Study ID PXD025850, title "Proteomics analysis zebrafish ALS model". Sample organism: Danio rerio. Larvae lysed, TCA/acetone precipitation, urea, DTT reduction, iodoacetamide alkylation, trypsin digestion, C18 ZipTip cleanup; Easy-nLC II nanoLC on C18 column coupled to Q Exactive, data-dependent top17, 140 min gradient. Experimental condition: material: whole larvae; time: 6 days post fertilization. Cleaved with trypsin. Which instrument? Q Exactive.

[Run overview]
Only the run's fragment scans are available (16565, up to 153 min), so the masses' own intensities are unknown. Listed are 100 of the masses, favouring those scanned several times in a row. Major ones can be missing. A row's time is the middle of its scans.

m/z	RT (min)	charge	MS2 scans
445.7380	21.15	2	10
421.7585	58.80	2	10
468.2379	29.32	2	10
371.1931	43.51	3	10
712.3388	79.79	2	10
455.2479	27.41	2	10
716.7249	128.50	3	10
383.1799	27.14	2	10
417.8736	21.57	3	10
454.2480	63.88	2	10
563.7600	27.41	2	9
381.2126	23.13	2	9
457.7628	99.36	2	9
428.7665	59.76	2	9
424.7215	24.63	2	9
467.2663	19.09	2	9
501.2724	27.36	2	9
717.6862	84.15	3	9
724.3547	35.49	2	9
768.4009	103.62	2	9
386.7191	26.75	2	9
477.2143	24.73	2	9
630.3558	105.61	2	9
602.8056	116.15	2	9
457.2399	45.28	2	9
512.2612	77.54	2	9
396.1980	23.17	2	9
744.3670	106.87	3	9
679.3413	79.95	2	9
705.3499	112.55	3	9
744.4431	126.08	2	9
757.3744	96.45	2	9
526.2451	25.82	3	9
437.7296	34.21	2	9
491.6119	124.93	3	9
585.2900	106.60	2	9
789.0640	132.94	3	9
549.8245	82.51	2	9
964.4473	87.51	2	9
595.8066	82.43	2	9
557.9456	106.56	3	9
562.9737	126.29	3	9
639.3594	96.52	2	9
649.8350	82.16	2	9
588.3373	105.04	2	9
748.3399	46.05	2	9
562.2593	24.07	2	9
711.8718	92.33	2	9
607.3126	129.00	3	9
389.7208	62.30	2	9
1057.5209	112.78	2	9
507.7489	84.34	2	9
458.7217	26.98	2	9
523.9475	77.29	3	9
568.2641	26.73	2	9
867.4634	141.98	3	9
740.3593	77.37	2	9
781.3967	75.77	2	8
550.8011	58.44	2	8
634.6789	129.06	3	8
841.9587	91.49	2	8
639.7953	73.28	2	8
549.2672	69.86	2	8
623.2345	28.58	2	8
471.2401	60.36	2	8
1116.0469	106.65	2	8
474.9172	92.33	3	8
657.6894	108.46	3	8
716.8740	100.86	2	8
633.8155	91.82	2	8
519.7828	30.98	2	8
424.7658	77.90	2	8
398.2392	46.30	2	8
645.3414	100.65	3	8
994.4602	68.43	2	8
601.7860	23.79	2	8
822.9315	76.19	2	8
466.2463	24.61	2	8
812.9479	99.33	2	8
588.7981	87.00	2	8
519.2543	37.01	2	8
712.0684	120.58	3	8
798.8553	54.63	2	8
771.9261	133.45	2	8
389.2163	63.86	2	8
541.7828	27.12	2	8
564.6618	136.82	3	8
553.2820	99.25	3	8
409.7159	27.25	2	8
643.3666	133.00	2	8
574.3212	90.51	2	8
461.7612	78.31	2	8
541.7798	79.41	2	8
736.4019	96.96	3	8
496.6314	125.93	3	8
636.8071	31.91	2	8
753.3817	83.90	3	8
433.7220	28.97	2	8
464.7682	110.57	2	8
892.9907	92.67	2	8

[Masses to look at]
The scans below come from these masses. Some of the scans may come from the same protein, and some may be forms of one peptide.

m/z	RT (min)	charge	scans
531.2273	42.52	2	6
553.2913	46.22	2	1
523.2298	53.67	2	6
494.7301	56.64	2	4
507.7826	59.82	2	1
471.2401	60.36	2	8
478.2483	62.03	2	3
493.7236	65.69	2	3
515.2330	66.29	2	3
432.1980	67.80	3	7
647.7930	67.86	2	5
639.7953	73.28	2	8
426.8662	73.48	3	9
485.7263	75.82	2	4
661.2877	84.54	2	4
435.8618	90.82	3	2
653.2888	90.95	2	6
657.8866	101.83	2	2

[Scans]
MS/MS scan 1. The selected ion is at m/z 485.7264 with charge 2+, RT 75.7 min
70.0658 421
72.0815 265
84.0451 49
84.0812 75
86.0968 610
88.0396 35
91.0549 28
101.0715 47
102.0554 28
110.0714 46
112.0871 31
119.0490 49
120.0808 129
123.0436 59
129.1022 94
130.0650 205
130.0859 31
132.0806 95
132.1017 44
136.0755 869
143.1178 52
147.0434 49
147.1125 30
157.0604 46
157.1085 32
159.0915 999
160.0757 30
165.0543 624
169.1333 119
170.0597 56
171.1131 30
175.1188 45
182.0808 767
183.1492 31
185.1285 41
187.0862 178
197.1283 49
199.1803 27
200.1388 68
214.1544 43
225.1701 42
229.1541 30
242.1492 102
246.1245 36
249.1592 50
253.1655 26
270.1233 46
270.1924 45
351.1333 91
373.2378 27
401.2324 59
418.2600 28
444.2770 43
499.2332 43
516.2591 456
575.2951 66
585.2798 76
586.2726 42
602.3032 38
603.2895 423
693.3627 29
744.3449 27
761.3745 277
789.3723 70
Marked peaks: y1 +Y = 182.0808 | b2 +RI = 270.1924 | b3 +M = 401.2324 | b4 +D = 516.2591 | b5 +S = 603.2895 | b6 +W = 789.3723 | b2-NH3 = 253.1655 | b4-NH3 = 499.2332 | b5-H2O = 585.2798 | a3 = 373.2378 | a5 = 575.2951 | a6 = 761.3745 | L/I immonium = 86.0968 | D immonium = 88.0396 | R-NH3 immonium = 112.0871 | Y immonium = 136.0755 | W immonium = 159.0915
Peptide: RIMDSWY
Confidence: 95%

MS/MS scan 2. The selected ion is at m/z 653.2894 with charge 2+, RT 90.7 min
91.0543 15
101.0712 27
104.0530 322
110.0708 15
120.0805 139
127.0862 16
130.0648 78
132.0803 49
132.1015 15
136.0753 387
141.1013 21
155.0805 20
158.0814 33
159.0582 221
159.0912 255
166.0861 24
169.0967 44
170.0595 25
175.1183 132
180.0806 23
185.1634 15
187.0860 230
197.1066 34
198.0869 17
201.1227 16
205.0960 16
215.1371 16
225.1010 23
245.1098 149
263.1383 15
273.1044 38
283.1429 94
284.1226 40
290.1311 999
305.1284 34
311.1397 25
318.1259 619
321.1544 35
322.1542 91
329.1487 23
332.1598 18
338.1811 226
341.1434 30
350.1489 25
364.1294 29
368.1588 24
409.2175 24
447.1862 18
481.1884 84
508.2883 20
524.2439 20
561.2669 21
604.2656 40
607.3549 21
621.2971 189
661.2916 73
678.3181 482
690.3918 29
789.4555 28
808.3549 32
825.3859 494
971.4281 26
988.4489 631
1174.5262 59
Marked peaks: y1 +R = 175.1183 | y2 +Y = 338.1811 | y4 +GE = 524.2439 | y5 +P = 621.2971 | y6 +G = 678.3181 | y7 +F = 825.3859 | y8 +Y = 988.4489 | y9 +W = 1174.5262 | b2 +MW = 318.1259 | b3 +Y = 481.1884 | y2-NH3 = 321.1544 | y5-NH3 = 604.2656 | y6-NH3 = 661.2916 | y7-NH3 = 808.3549 | y8-NH3 = 971.4281 | a2 = 290.1311 | GP-CO internal = 127.0862 | GP internal = 155.0805 | FG internal = 205.0960 | YF-CO internal = 283.1429 | PGE internal = 284.1226 | YF internal = 311.1397 | WY-CO internal = 322.1542 | GPGE internal = 341.1434 | WY internal = 350.1489 | YFG internal = 368.1588 | PGEY internal = 447.1862 | M immonium = 104.0530 | F immonium = 120.0805 | Y immonium = 136.0753 | W immonium = 159.0912
Peptide: MWYFGPGEYR
Confidence: 99%

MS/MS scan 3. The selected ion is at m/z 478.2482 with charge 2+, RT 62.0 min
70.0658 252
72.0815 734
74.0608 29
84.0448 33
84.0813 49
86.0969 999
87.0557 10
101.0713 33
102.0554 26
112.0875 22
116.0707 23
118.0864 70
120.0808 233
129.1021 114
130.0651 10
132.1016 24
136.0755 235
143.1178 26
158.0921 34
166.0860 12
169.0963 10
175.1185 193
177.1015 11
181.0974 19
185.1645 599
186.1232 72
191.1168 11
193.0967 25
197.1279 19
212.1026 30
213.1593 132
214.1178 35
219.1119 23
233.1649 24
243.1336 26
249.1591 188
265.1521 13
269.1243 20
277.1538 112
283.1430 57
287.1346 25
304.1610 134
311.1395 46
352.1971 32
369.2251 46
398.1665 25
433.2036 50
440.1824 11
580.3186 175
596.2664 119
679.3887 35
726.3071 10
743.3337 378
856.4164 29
Marked peaks: y1 +R = 175.1185 | y2 +E = 304.1610 | y3 +E = 433.2036 | y4 +Y = 596.2664 | y5 +F = 743.3337 | y6 +I = 856.4164 | b2 +VI = 213.1593 | y1-NH3 = 158.0921 | y2-NH3 = 287.1346 | y5-NH3 = 726.3071 | a2 = 185.1645 | FY-CO internal = 283.1430 | FY internal = 311.1395 | FYE internal = 440.1824 | V immonium = 72.0815 | E-H2O immonium = 84.0448 | L/I immonium = 86.0969 | E immonium = 102.0554 | R-NH3 immonium = 112.0875 | F immonium = 120.0808 | Y immonium = 136.0755
Peptide: VIFYEER
Confidence: 99%

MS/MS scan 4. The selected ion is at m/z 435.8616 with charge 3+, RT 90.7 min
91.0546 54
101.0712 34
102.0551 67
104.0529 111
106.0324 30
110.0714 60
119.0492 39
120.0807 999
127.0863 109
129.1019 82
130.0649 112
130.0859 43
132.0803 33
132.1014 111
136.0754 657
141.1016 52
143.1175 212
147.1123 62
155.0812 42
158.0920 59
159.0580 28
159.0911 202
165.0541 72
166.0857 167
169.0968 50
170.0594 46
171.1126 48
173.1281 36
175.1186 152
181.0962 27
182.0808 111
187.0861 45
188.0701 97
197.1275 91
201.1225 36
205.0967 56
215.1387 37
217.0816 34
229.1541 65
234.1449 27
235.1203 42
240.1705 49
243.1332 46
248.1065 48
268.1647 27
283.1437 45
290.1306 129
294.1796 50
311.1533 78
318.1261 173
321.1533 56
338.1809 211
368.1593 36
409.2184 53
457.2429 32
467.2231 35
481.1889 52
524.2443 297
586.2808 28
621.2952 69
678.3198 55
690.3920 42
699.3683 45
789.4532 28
The same neutral mass as scan 2, at another charge and at about the same time. The peaks in common include scan 2's b2, b3, y1, y2, y4, y5 and y6.
Marked peaks: y1 +R = 175.1186 | y2 +Y = 338.1809 | y3 +E = 467.2231 | y4 +G = 524.2443 | y5 +P = 621.2952 | y5 2+ = 311.1533 | y6 +G = 678.3198 | b2 +MW = 318.1261 | b3 +Y = 481.1889 | y1-NH3 = 158.0920 | y2-NH3 = 321.1533 | a2 = 290.1306 | GP-CO internal = 127.0863 | GP internal = 155.0812 | FG internal = 205.0967 | YFG internal = 368.1593 | E immonium = 102.0551 | M immonium = 104.0529 | F immonium = 120.0807 | Y immonium = 136.0754 | W immonium = 159.0911
Peptide: MWYFGPGEYR
Confidence: 99%

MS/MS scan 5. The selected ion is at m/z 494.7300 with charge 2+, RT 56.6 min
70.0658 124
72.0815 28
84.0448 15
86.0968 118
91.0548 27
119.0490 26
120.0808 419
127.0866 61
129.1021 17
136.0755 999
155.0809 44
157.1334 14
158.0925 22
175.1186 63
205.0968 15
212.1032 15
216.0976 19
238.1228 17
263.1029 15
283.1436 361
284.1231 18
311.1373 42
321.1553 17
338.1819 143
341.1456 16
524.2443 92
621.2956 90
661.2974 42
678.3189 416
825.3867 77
Compared with scan 4, the neutral mass is about 317.12 Da lighter. The peaks in common include scan 4's y1, y2, y4, y5 and y6.
Marked peaks: y1 +R = 175.1186 | y2 +Y = 338.1819 | y4 +GE = 524.2443 | y5 +P = 621.2956 | y6 +G = 678.3189 | y7 +F = 825.3867 | b2 +YF = 311.1373 | y1-NH3 = 158.0925 | y2-NH3 = 321.1553 | y6-NH3 = 661.2974 | a2 = 283.1436 | GP-CO internal = 127.0866 | GP internal = 155.0809 | FG internal = 205.0968 | GPG internal = 212.1032 | PGE internal = 284.1231 | GPGE internal = 341.1456 | P immonium = 70.0658 | E-H2O immonium = 84.0448 | F immonium = 120.0808 | Y immonium = 136.0755
Peptide: YFGPGEYR
Confidence: 99%

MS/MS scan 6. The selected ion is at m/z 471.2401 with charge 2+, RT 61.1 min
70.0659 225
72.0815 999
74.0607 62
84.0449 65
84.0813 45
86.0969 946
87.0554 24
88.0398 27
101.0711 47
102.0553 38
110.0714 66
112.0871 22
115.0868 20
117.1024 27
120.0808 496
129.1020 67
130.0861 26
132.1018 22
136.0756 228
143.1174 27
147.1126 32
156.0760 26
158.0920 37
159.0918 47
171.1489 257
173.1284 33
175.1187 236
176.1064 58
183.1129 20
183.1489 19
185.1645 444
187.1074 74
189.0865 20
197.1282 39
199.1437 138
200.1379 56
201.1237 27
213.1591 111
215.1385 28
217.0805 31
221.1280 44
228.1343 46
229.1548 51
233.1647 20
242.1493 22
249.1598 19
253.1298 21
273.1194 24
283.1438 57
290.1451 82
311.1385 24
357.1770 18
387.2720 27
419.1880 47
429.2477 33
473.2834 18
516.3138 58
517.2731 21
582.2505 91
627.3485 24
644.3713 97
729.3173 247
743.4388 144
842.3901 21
Marked peaks: y1 +R = 175.1187 | y2 +D = 290.1451 | y3 +E = 419.1880 | y4 +Y = 582.2505 | y5 +F = 729.3173 | b2 +VI = 213.1591 | y1-NH3 = 158.0920 | y2-NH3 = 273.1194 | a2 = 185.1645 | FY-CO internal = 283.1438 | FY internal = 311.1385 | V immonium = 72.0815 | E-H2O immonium = 84.0449 | L/I immonium = 86.0969 | D immonium = 88.0398 | E immonium = 102.0553 | R-NH3 immonium = 112.0871 | F immonium = 120.0808 | Y immonium = 136.0756
Peptide: VIFYEDR
Confidence: 95%
Looks chimeric with: VVVQEIVR [z=2] - b2 = 199.1437 | y3 = 387.2720 | y4 = 516.3138 | y5 = 644.3713 | y6 = 743.4388

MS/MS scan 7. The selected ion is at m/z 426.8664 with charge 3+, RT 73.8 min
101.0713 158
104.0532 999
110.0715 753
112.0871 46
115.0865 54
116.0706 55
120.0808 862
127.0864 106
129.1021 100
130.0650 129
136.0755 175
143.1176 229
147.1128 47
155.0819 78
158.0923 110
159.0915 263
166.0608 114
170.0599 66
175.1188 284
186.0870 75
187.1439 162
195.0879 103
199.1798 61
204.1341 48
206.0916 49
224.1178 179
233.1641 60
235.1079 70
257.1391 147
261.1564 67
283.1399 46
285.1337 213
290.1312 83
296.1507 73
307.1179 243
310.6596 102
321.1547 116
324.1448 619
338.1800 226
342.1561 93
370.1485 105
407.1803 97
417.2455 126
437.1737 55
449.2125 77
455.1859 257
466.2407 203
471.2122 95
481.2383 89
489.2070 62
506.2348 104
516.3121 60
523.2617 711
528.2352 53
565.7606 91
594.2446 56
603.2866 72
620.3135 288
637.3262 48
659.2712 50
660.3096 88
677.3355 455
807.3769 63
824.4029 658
Marked peaks: y1 +R = 175.1188 | y2 +Y = 338.1800 | y3 +Q = 466.2407 | y4 +G = 523.2617 | y5 +P = 620.3135 | y5 2+ = 310.6596 | y6 +G = 677.3355 | y7 +F = 824.4029 | y8 2+ +H = 481.2383 | b3 +MWH = 455.1859 | b5 +FG = 659.2712 | b7 2+ +PG = 407.1803 | b8 2+ +Q = 471.2122 | y1-NH3 = 158.0923 | y2-NH3 = 321.1547 | y3-NH3 = 449.2125 | y4-NH3 = 506.2348 | y5-NH3 = 603.2866 | y6-NH3 = 660.3096 | y7-NH3 = 807.3769 | y9-NH3 2+ = 565.7606 | b3-H2O = 437.1737 | a2 = 290.1312 | GP-CO internal = 127.0864 | GP internal = 155.0819 | GQ internal = 186.0870 | HF-CO internal = 257.1391 | PGQ internal = 283.1399 | HF internal = 285.1337 | WH-CO internal = 296.1507 | WH internal = 324.1448 | HFG internal = 342.1561 | WHFG internal = 528.2352 | Q immonium = 101.0713 | M immonium = 104.0532 | H immonium = 110.0715 | R-NH3 immonium = 112.0871 | F immonium = 120.0808 | Y immonium = 136.0755 | W immonium = 159.0915
Peptide: MWHFGPGQYR
Confidence: 99%

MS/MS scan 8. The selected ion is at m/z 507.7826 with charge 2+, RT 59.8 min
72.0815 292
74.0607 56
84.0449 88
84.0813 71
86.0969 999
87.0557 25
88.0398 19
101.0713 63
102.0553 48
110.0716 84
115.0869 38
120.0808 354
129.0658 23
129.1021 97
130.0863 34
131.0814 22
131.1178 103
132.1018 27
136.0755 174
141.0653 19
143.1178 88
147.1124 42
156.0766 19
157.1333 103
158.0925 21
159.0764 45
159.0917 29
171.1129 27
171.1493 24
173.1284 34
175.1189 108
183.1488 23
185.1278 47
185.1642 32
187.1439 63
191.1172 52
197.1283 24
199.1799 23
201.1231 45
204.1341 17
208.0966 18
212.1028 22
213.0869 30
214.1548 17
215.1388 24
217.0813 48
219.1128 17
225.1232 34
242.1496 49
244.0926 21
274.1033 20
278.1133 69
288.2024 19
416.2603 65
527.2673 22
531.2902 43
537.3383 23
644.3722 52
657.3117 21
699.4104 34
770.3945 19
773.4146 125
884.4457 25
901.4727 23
Marked peaks: y1 +R = 175.1189 | y2 +I = 288.2024 | y3 +Q = 416.2603 | y4 +D = 531.2902 | y5 +L = 644.3722 | y6 +E = 773.4146 | y7 +Q = 901.4727 | b2 +IQ = 242.1496 | y1-NH3 = 158.0925 | y7-NH3 = 884.4457 | b2-NH3 = 225.1232 | a2 = 214.1548 | E-H2O immonium = 84.0449 | L/I immonium = 86.0969 | D immonium = 88.0398 | Q immonium = 101.0713 | E immonium = 102.0553
Peptide: IQELDQIR
Confidence: 98%

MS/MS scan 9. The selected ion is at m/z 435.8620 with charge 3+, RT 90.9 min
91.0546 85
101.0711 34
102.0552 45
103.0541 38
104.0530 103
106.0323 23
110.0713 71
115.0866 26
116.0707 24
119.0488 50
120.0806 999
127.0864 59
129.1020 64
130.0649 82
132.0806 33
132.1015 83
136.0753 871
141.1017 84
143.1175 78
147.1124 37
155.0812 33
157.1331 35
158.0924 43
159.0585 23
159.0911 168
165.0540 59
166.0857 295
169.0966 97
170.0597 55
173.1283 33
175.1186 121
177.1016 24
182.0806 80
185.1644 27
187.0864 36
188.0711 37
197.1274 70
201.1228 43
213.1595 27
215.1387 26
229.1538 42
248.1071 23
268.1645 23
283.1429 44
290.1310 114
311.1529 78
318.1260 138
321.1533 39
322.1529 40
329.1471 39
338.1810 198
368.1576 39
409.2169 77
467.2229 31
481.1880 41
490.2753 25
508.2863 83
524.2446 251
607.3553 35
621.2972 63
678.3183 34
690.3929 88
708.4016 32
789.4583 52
Same neutral mass as scan 2, at another charge and at about the same time. Shared peaks include scan 2's b2, b3, y1, y2, y4, y5 and y6.
Marked peaks: y1 +R = 175.1186 | y2 +Y = 338.1810 | y3 +E = 467.2229 | y4 +G = 524.2446 | y5 +P = 621.2972 | y5 2+ = 311.1529 | y6 +G = 678.3183 | b2 +MW = 318.1260 | b3 +Y = 481.1880 | y1-NH3 = 158.0924 | y2-NH3 = 321.1533 | a2 = 290.1310 | GP-CO internal = 127.0864 | GP internal = 155.0812 | YFG internal = 368.1576 | E immonium = 102.0552 | M immonium = 104.0530 | F immonium = 120.0806 | Y immonium = 136.0753 | W immonium = 159.0911
Peptide: MWYFGPGEYR
Confidence: 99%

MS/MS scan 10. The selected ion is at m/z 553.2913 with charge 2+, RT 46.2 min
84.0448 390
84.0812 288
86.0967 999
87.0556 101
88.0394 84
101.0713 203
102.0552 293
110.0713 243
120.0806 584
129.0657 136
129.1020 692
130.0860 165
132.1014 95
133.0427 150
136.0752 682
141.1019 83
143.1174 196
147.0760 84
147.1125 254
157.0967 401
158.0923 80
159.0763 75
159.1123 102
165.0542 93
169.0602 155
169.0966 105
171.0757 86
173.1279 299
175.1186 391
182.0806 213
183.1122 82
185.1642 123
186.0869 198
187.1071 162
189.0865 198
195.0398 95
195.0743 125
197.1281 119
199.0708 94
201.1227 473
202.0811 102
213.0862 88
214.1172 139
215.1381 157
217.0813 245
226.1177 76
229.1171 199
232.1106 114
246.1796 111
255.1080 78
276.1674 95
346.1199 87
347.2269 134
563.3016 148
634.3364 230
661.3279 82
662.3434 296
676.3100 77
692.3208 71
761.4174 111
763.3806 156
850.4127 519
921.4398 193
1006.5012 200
Marked peaks: y1 +K = 147.1125 | y2 +V = 246.1796 | y3 +T = 347.2269 | y5 +SE = 563.3016 | y6 +A = 634.3364 | y7 +E = 763.3806 | y8 +S = 850.4127 | y10 +GV = 1006.5012 | b2 +VG = 157.0967 | y1-NH3 = 130.0860 | a2 = 129.1020 | E-H2O immonium = 84.0448 | K-NH3 immonium = 84.0812 | E immonium = 102.0552
Peptide: VGVSEASETVK
Confidence: 99%

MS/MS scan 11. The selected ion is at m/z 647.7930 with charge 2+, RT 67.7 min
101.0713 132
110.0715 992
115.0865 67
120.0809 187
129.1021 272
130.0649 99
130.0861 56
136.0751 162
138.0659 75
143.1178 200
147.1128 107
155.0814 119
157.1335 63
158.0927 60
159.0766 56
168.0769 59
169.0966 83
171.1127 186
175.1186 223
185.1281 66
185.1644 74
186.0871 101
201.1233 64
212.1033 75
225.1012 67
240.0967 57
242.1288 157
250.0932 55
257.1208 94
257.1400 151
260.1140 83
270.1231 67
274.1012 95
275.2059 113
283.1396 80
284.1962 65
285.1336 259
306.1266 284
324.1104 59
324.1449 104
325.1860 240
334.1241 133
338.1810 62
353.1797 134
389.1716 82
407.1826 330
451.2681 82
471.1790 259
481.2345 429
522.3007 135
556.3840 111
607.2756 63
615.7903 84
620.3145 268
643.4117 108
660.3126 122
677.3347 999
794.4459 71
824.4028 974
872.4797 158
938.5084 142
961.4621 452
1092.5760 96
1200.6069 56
Against scan 7, this peptide measures about 15.99 Da heavier. Recurring here: scan 7's y1, y2, y5, y6, y7 and y8 2+. Shifted by that mass: scan 7's b3 to 471.1790.
Marked peaks: y1 +R = 175.1186 | y2 +Y = 338.1810 | y5 +PGQ = 620.3145 | y6 +G = 677.3347 | y7 +F = 824.4028 | y8 +H = 961.4621 | y8 2+ = 481.2345 | b2 +M(ox)W = 334.1241 | b3 +H = 471.1790 | y1-NH3 = 158.0927 | y6-NH3 = 660.3126 | b2-CH4SO = 270.1231 | b3-CH4SO = 407.1826 | a2 = 306.1266 | p-CH4SO 2+ = 615.7903 | GP internal = 155.0814 | GQ internal = 186.0871 | GPG internal = 212.1033 | HF-CO internal = 257.1400 | PGQ internal = 283.1396 | HF internal = 285.1336 | WH internal = 324.1449 | Q immonium = 101.0713 | H immonium = 110.0715 | F immonium = 120.0809 | Y immonium = 136.0751
Peptide: M(ox)WHFGPGQYR
Confidence: 95%

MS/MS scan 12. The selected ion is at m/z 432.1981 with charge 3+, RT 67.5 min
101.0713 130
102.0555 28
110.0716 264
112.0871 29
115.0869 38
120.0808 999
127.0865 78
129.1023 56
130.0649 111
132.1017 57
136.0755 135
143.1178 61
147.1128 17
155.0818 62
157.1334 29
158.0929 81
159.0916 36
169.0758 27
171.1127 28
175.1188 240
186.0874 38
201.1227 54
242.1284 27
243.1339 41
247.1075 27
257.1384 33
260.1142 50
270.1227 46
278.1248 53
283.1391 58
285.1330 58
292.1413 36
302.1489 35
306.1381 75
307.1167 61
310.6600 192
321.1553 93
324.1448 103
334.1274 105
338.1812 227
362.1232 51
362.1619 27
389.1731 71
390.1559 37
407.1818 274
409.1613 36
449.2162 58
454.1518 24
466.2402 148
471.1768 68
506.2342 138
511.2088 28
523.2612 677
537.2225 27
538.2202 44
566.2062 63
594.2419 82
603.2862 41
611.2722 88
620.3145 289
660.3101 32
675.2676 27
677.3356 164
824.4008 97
Same neutral mass as scan 11, in a different charge state and at about the same time. The peaks in common include that scan's b3, y1, y2, y5, y6 and y7.
Marked peaks: y1 +R = 175.1188 | y2 +Y = 338.1812 | y3 +Q = 466.2402 | y4 +G = 523.2612 | y5 +P = 620.3145 | y5 2+ = 310.6600 | y6 +G = 677.3356 | y7 +F = 824.4008 | b3 +M(ox)WH = 471.1768 | b5 +FG = 675.2676 | y1-NH3 = 158.0929 | y2-NH3 = 321.1553 | y3-NH3 = 449.2162 | y4-NH3 = 506.2342 | y5-NH3 = 603.2862 | y5-NH3 2+ = 302.1489 | y6-NH3 = 660.3101 | b2-CH4SO = 270.1227 | b3-CH4SO = 407.1818 | b5-CH4SO = 611.2722 | GP-CO internal = 127.0865 | GP internal = 155.0818 | GQ internal = 186.0874 | HF-CO internal = 257.1384 | PGQ internal = 283.1391 | HF internal = 285.1330 | WH internal = 324.1448 | Q immonium = 101.0713 | H immonium = 110.0716 | R-NH3 immonium = 112.0871 | F immonium = 120.0808 | Y immonium = 136.0755 | W immonium = 159.0916
Peptide: M(ox)WHFGPGQYR
Confidence: 90%
Lower-ranked matches: MW(ox)HFGPGQYR, probability 5%

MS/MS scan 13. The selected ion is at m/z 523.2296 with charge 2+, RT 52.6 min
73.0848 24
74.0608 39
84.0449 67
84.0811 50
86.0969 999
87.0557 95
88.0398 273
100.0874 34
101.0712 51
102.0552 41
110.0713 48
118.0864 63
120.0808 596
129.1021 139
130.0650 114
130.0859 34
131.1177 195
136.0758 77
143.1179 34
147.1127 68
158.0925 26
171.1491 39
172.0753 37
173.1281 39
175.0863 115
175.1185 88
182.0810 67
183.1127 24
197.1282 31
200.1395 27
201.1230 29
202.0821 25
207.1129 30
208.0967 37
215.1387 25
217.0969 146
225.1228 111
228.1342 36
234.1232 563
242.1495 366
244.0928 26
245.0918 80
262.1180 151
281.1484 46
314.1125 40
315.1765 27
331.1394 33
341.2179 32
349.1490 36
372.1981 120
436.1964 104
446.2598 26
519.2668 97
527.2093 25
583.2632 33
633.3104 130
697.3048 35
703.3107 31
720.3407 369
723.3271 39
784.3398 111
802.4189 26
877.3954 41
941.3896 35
Marked peaks: y1 +R = 175.1185 | y4 +GGM(ox) = 436.1964 | y5 +F = 583.2632 | y6 +N = 697.3048 | y7 +S = 784.3398 | b2 +NF = 262.1180 | b3 +S = 349.1490 | y1-NH3 = 158.0925 | y3-CH4SO = 315.1765 | y4-CH4SO = 372.1981 | y5-CH4SO = 519.2668 | y6-CH4SO = 633.3104 | y7-CH4SO = 720.3407 | b2-NH3 = 245.0918 | b3-H2O = 331.1394 | a1 = 87.0557 | a2 = 234.1232 | F immonium = 120.0808
Peptide: NFSNFGGM(ox)R
Confidence: 90%
Lower-ranked matches: NFSNYGGMR, probability 10%

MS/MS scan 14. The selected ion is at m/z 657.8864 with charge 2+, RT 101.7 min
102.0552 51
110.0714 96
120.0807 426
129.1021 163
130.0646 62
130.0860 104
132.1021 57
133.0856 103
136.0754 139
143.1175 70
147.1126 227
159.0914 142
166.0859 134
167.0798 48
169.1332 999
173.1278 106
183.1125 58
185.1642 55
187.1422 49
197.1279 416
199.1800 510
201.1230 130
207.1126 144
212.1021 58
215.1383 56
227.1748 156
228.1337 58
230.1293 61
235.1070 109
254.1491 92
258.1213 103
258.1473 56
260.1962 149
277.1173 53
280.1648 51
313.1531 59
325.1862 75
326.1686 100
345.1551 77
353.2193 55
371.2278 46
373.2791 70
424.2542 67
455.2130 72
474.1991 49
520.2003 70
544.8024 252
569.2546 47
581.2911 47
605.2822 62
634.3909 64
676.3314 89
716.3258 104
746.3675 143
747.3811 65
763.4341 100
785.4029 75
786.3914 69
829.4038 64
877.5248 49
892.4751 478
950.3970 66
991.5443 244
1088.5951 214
Marked peaks: y1 +K = 147.1126 | y2 +L = 260.1962 | y3 +L = 373.2791 | y5 +NF = 634.3909 | y6 +E = 763.4341 | y7 +E = 892.4751 | y8 +V = 991.5443 | y9 +P = 1088.5951 | y9 2+ = 544.8024 | b2 +LL = 227.1748 | y1-H2O = 129.1021 | y1-NH3 = 130.0860 | a2 = 199.1800 | PVE internal = 326.1686 | PVEE internal = 455.2130 | EENF internal = 520.2003 | PVEEN internal = 569.2546 | PVEENF internal = 716.3258 | E immonium = 102.0552 | F immonium = 120.0807
Peptide: LLPVEENFLLK
Confidence: 99%

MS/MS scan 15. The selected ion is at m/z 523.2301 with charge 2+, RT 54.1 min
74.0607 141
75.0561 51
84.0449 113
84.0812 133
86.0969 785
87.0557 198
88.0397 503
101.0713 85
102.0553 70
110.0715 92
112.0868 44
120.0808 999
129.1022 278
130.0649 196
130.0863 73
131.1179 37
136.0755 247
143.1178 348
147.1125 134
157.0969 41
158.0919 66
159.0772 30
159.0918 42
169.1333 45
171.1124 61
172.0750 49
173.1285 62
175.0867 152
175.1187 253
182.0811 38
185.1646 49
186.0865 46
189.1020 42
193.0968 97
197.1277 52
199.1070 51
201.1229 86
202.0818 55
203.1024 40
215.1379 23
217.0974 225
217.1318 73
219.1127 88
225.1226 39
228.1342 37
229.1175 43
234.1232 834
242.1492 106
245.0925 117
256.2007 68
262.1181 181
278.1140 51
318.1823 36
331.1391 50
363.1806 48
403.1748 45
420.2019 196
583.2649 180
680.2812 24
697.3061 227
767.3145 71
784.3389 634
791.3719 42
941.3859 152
Marked peaks: y1 +R = 175.1187 | y3 +GM = 363.1806 | y4 +G = 420.2019 | y5 +Y = 583.2649 | y6 +N = 697.3061 | y7 +S = 784.3389 | b2 +NF = 262.1181 | y1-NH3 = 158.0919 | y4-NH3 = 403.1748 | y6-NH3 = 680.2812 | y7-NH3 = 767.3145 | b2-NH3 = 245.0925 | b3-H2O = 331.1391 | a1 = 87.0557 | a2 = 234.1232 | SN internal = 202.0818 | NY internal = 278.1140 | R-NH3 immonium = 112.0868 | F immonium = 120.0808 | Y immonium = 136.0755
Peptide: NFSNYGGMR
Confidence: 99%

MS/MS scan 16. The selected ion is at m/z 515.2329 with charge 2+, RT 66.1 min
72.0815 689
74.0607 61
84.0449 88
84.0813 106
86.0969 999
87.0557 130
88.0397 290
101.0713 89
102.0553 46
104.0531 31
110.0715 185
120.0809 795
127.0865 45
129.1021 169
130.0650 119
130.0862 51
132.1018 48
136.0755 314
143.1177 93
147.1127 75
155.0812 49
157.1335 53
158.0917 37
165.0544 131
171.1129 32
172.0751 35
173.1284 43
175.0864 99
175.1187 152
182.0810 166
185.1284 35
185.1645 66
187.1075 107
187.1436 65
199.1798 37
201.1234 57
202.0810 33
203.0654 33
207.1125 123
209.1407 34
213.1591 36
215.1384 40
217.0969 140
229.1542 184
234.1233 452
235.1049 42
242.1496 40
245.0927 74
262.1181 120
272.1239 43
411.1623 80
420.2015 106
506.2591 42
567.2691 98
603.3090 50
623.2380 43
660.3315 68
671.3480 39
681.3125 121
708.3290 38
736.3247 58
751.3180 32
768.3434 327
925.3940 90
Compared with scan 13, this peptide measures about 15.99 Da lighter. Shared peaks include scan 13's b2 and y1. Shifted by that mass: scan 13's y4 to 420.2015, y5 to 567.2691, y6 to 681.3125, y7 to 768.3434.
Marked peaks: y1 +R = 175.1187 | y4 +GGM = 420.2015 | y5 +F = 567.2691 | y6 +N = 681.3125 | y7 +S = 768.3434 | b2 +NF = 262.1181 | y1-NH3 = 158.0917 | y7-NH3 = 751.3180 | b2-NH3 = 245.0927 | a1 = 87.0557 | a2 = 234.1233 | M immonium = 104.0531 | F immonium = 120.0809
Peptide: NFSNFGGMR
Confidence: 99%

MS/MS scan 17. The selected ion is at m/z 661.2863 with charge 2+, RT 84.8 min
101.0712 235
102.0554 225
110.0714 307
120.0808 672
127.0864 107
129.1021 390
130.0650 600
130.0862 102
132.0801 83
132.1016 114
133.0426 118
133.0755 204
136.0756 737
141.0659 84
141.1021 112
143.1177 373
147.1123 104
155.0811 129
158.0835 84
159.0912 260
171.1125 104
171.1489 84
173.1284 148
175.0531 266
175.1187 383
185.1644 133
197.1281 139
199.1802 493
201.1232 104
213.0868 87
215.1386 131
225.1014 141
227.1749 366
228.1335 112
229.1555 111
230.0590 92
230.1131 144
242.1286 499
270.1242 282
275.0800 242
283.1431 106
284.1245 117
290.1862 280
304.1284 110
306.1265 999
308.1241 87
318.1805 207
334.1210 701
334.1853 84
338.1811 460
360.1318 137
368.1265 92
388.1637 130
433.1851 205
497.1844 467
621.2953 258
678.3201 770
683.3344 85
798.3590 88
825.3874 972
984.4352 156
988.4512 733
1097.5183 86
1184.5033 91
Relative to scan 2, the neutral mass is about 15.99 Da heavier. Shared peaks include scan 2's y1, y2, y5, y6, y7 and y8. Moved by the same mass: scan 2's b2 to 334.1210, b3 to 497.1844.
Marked peaks: y1 +R = 175.1187 | y2 +Y = 338.1811 | y5 +PGE = 621.2953 | y6 +G = 678.3201 | y7 +F = 825.3874 | y8 +Y = 988.4512 | b2 +M(ox)W = 334.1210 | b3 +Y = 497.1844 | b2-CH4SO = 270.1242 | b3-CH4SO = 433.1851 | a2 = 306.1265 | GP-CO internal = 127.0864 | GP internal = 155.0811 | PGE internal = 284.1245 | E immonium = 102.0554 | F immonium = 120.0808 | Y immonium = 136.0756 | W immonium = 159.0912
Peptide: M(ox)WYFGPGEYR
Confidence: 95%

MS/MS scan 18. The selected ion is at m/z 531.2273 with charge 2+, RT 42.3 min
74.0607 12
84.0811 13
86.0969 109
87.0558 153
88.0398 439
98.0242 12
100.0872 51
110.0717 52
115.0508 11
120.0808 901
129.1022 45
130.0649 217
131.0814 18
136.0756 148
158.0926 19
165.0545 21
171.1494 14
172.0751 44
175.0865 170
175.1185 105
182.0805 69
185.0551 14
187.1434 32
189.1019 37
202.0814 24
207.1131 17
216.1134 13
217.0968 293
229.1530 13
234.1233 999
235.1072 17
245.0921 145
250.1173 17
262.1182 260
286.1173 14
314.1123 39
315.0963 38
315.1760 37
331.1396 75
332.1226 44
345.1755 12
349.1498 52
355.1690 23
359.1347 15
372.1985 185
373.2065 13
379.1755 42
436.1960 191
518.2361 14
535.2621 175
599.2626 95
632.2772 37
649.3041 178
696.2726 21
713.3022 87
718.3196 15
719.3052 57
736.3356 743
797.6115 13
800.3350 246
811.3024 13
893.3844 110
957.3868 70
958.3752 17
Against scan 15, the neutral mass is about 15.99 Da heavier. Shared peaks include that scan's b2 and y1. Moved by the same mass: that scan's y3 to 379.1755, y4 to 436.1960, y5 to 599.2626, y6 to 713.3022, y7 to 800.3350.
Marked peaks: y1 +R = 175.1185 | y3 +GM(ox) = 379.1755 | y4 +G = 436.1960 | y5 +Y = 599.2626 | y6 +N = 713.3022 | y7 +S = 800.3350 | b2 +NF = 262.1182 | b3 +S = 349.1498 | y1-NH3 = 158.0926 | y3-CH4SO = 315.1760 | y4-CH4SO = 372.1985 | y5-CH4SO = 535.2621 | y6-CH4SO = 649.3041 | y6-NH3 = 696.2726 | y7-CH4SO = 736.3356 | b2-NH3 = 245.0921 | b3-H2O = 331.1396 | b3-NH3 = 332.1226 | a1 = 87.0558 | a2 = 234.1233 | GG internal = 115.0508 | SN internal = 202.0814 | FS-CO internal = 207.1131 | FS-H2O internal = 217.0968 | FS internal = 235.1072 | F immonium = 120.0808 | Y immonium = 136.0756
Peptide: NFSNYGGM(ox)R
Confidence: 99%

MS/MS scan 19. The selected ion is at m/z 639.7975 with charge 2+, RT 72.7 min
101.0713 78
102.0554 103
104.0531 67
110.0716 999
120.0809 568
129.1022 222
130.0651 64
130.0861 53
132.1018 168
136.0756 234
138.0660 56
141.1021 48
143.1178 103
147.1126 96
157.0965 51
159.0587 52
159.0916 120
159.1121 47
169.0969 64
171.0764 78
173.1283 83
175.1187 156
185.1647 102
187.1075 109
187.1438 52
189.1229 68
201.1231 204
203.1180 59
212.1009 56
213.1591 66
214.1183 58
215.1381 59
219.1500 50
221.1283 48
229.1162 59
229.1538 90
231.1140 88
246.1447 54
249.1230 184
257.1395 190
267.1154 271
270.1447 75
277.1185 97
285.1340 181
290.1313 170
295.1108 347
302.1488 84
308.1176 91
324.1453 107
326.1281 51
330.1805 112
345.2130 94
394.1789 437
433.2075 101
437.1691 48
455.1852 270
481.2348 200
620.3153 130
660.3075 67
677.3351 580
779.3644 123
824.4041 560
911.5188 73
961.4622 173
The same neutral mass as scan 7, at another charge. Shared peaks include scan 7's b3, y1, y5, y6, y7 and y8 2+.
Marked peaks: y1 +R = 175.1187 | y5 = 620.3153 | y6 +G = 677.3351 | y7 +F = 824.4041 | y8 +H = 961.4622 | y8 2+ = 481.2348 | b3 +MWH = 455.1852 | y5-NH3 2+ = 302.1488 | y6-NH3 = 660.3075 | a2 = 290.1313 | GPG internal = 212.1009 | HF-CO internal = 257.1395 | HF internal = 285.1340 | WH internal = 324.1453 | Q immonium = 101.0713 | M immonium = 104.0531 | H immonium = 110.0716 | F immonium = 120.0809 | Y immonium = 136.0756 | W immonium = 159.0916
Peptide: MWHFGPGQYR
Confidence: 99%

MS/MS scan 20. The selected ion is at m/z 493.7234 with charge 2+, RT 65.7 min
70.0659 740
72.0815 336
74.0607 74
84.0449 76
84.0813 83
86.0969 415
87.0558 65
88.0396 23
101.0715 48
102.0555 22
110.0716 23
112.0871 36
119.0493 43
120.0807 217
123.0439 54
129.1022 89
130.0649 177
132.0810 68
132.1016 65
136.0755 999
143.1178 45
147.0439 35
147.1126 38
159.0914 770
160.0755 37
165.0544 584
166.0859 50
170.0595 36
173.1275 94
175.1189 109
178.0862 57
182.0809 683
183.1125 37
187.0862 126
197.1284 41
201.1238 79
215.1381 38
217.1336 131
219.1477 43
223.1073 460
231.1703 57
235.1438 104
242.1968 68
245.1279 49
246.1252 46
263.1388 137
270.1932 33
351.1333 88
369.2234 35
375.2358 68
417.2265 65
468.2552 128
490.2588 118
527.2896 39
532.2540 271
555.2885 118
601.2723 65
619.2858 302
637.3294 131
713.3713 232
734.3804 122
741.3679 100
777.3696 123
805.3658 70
Against scan 1, the neutral mass is about 15.99 Da heavier. The peaks in common include that scan's b2 and y1. Shifted by that mass: scan 1's b3 to 417.2265, b4 to 532.2540, b5 to 619.2858, b6 to 805.3658.
Marked peaks: y1 +Y = 182.0809 | b2 +RI = 270.1932 | b3 +M(ox) = 417.2265 | b4 +D = 532.2540 | b5 +S = 619.2858 | b6 +W = 805.3658 | b4-CH4SO = 468.2552 | b5-CH4SO = 555.2885 | b5-H2O = 601.2723 | b6-CH4SO = 741.3679 | a2 = 242.1968 | a6 = 777.3696 | L/I immonium = 86.0969 | D immonium = 88.0396 | R-NH3 immonium = 112.0871 | Y immonium = 136.0755 | W immonium = 159.0914
Peptide: RIM(ox)DSWY
Confidence: 95%

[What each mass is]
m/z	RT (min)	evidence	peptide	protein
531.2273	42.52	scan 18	NFSNYGGM(ox)R	crygm2d8
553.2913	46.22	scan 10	VGVSEASETVK	si:dkey-95h12.1
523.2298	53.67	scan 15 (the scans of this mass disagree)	NFSNYGGMR	crygm2d8
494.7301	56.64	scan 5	YFGPGEYR	crygm2d8
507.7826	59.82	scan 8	IQELDQIR	si:dkey-95h12.1
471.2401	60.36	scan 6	VIFYEDR	a variant or close relative of crygm2d8
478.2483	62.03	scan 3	VIFYEER	crygm2d8
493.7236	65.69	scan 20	RIM(ox)DSWY	crygm2d8
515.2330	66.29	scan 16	NFSNFGGMR	a variant or close relative of crygm2d8
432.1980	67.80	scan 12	M(ox)WHFGPGQYR (site uncertain)	a variant or close relative of crygm2d8
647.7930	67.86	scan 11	M(ox)WHFGPGQYR	a variant or close relative of crygm2d8
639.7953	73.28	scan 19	MWHFGPGQYR	a variant or close relative of crygm2d8
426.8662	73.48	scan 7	MWHFGPGQYR	a variant or close relative of crygm2d8
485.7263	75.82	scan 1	RIMDSWY	crygm2d8
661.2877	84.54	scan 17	M(ox)WYFGPGEYR	crygm2d8
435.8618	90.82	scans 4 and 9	MWYFGPGEYR	crygm2d8
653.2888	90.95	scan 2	MWYFGPGEYR	crygm2d8
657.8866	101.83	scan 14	LLPVEENFLLK	calb2b

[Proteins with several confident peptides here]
- Scans 1, 2, 3, 4, 5, 6, 7, 9, 11, 12, 13, 15, 16, 17, 18, 19 and 20: 8 peptides of Crystallin gamma EM2-8 (crygm2d8, Q6DGX6) or of its close relatives.
- Scans 8 and 10: 2 peptides of Si:dkey-95h12.1 (si:dkey-95h12.1, F1R5H7). These scans cover residues 579-589 and 728-735 of its 754 residues.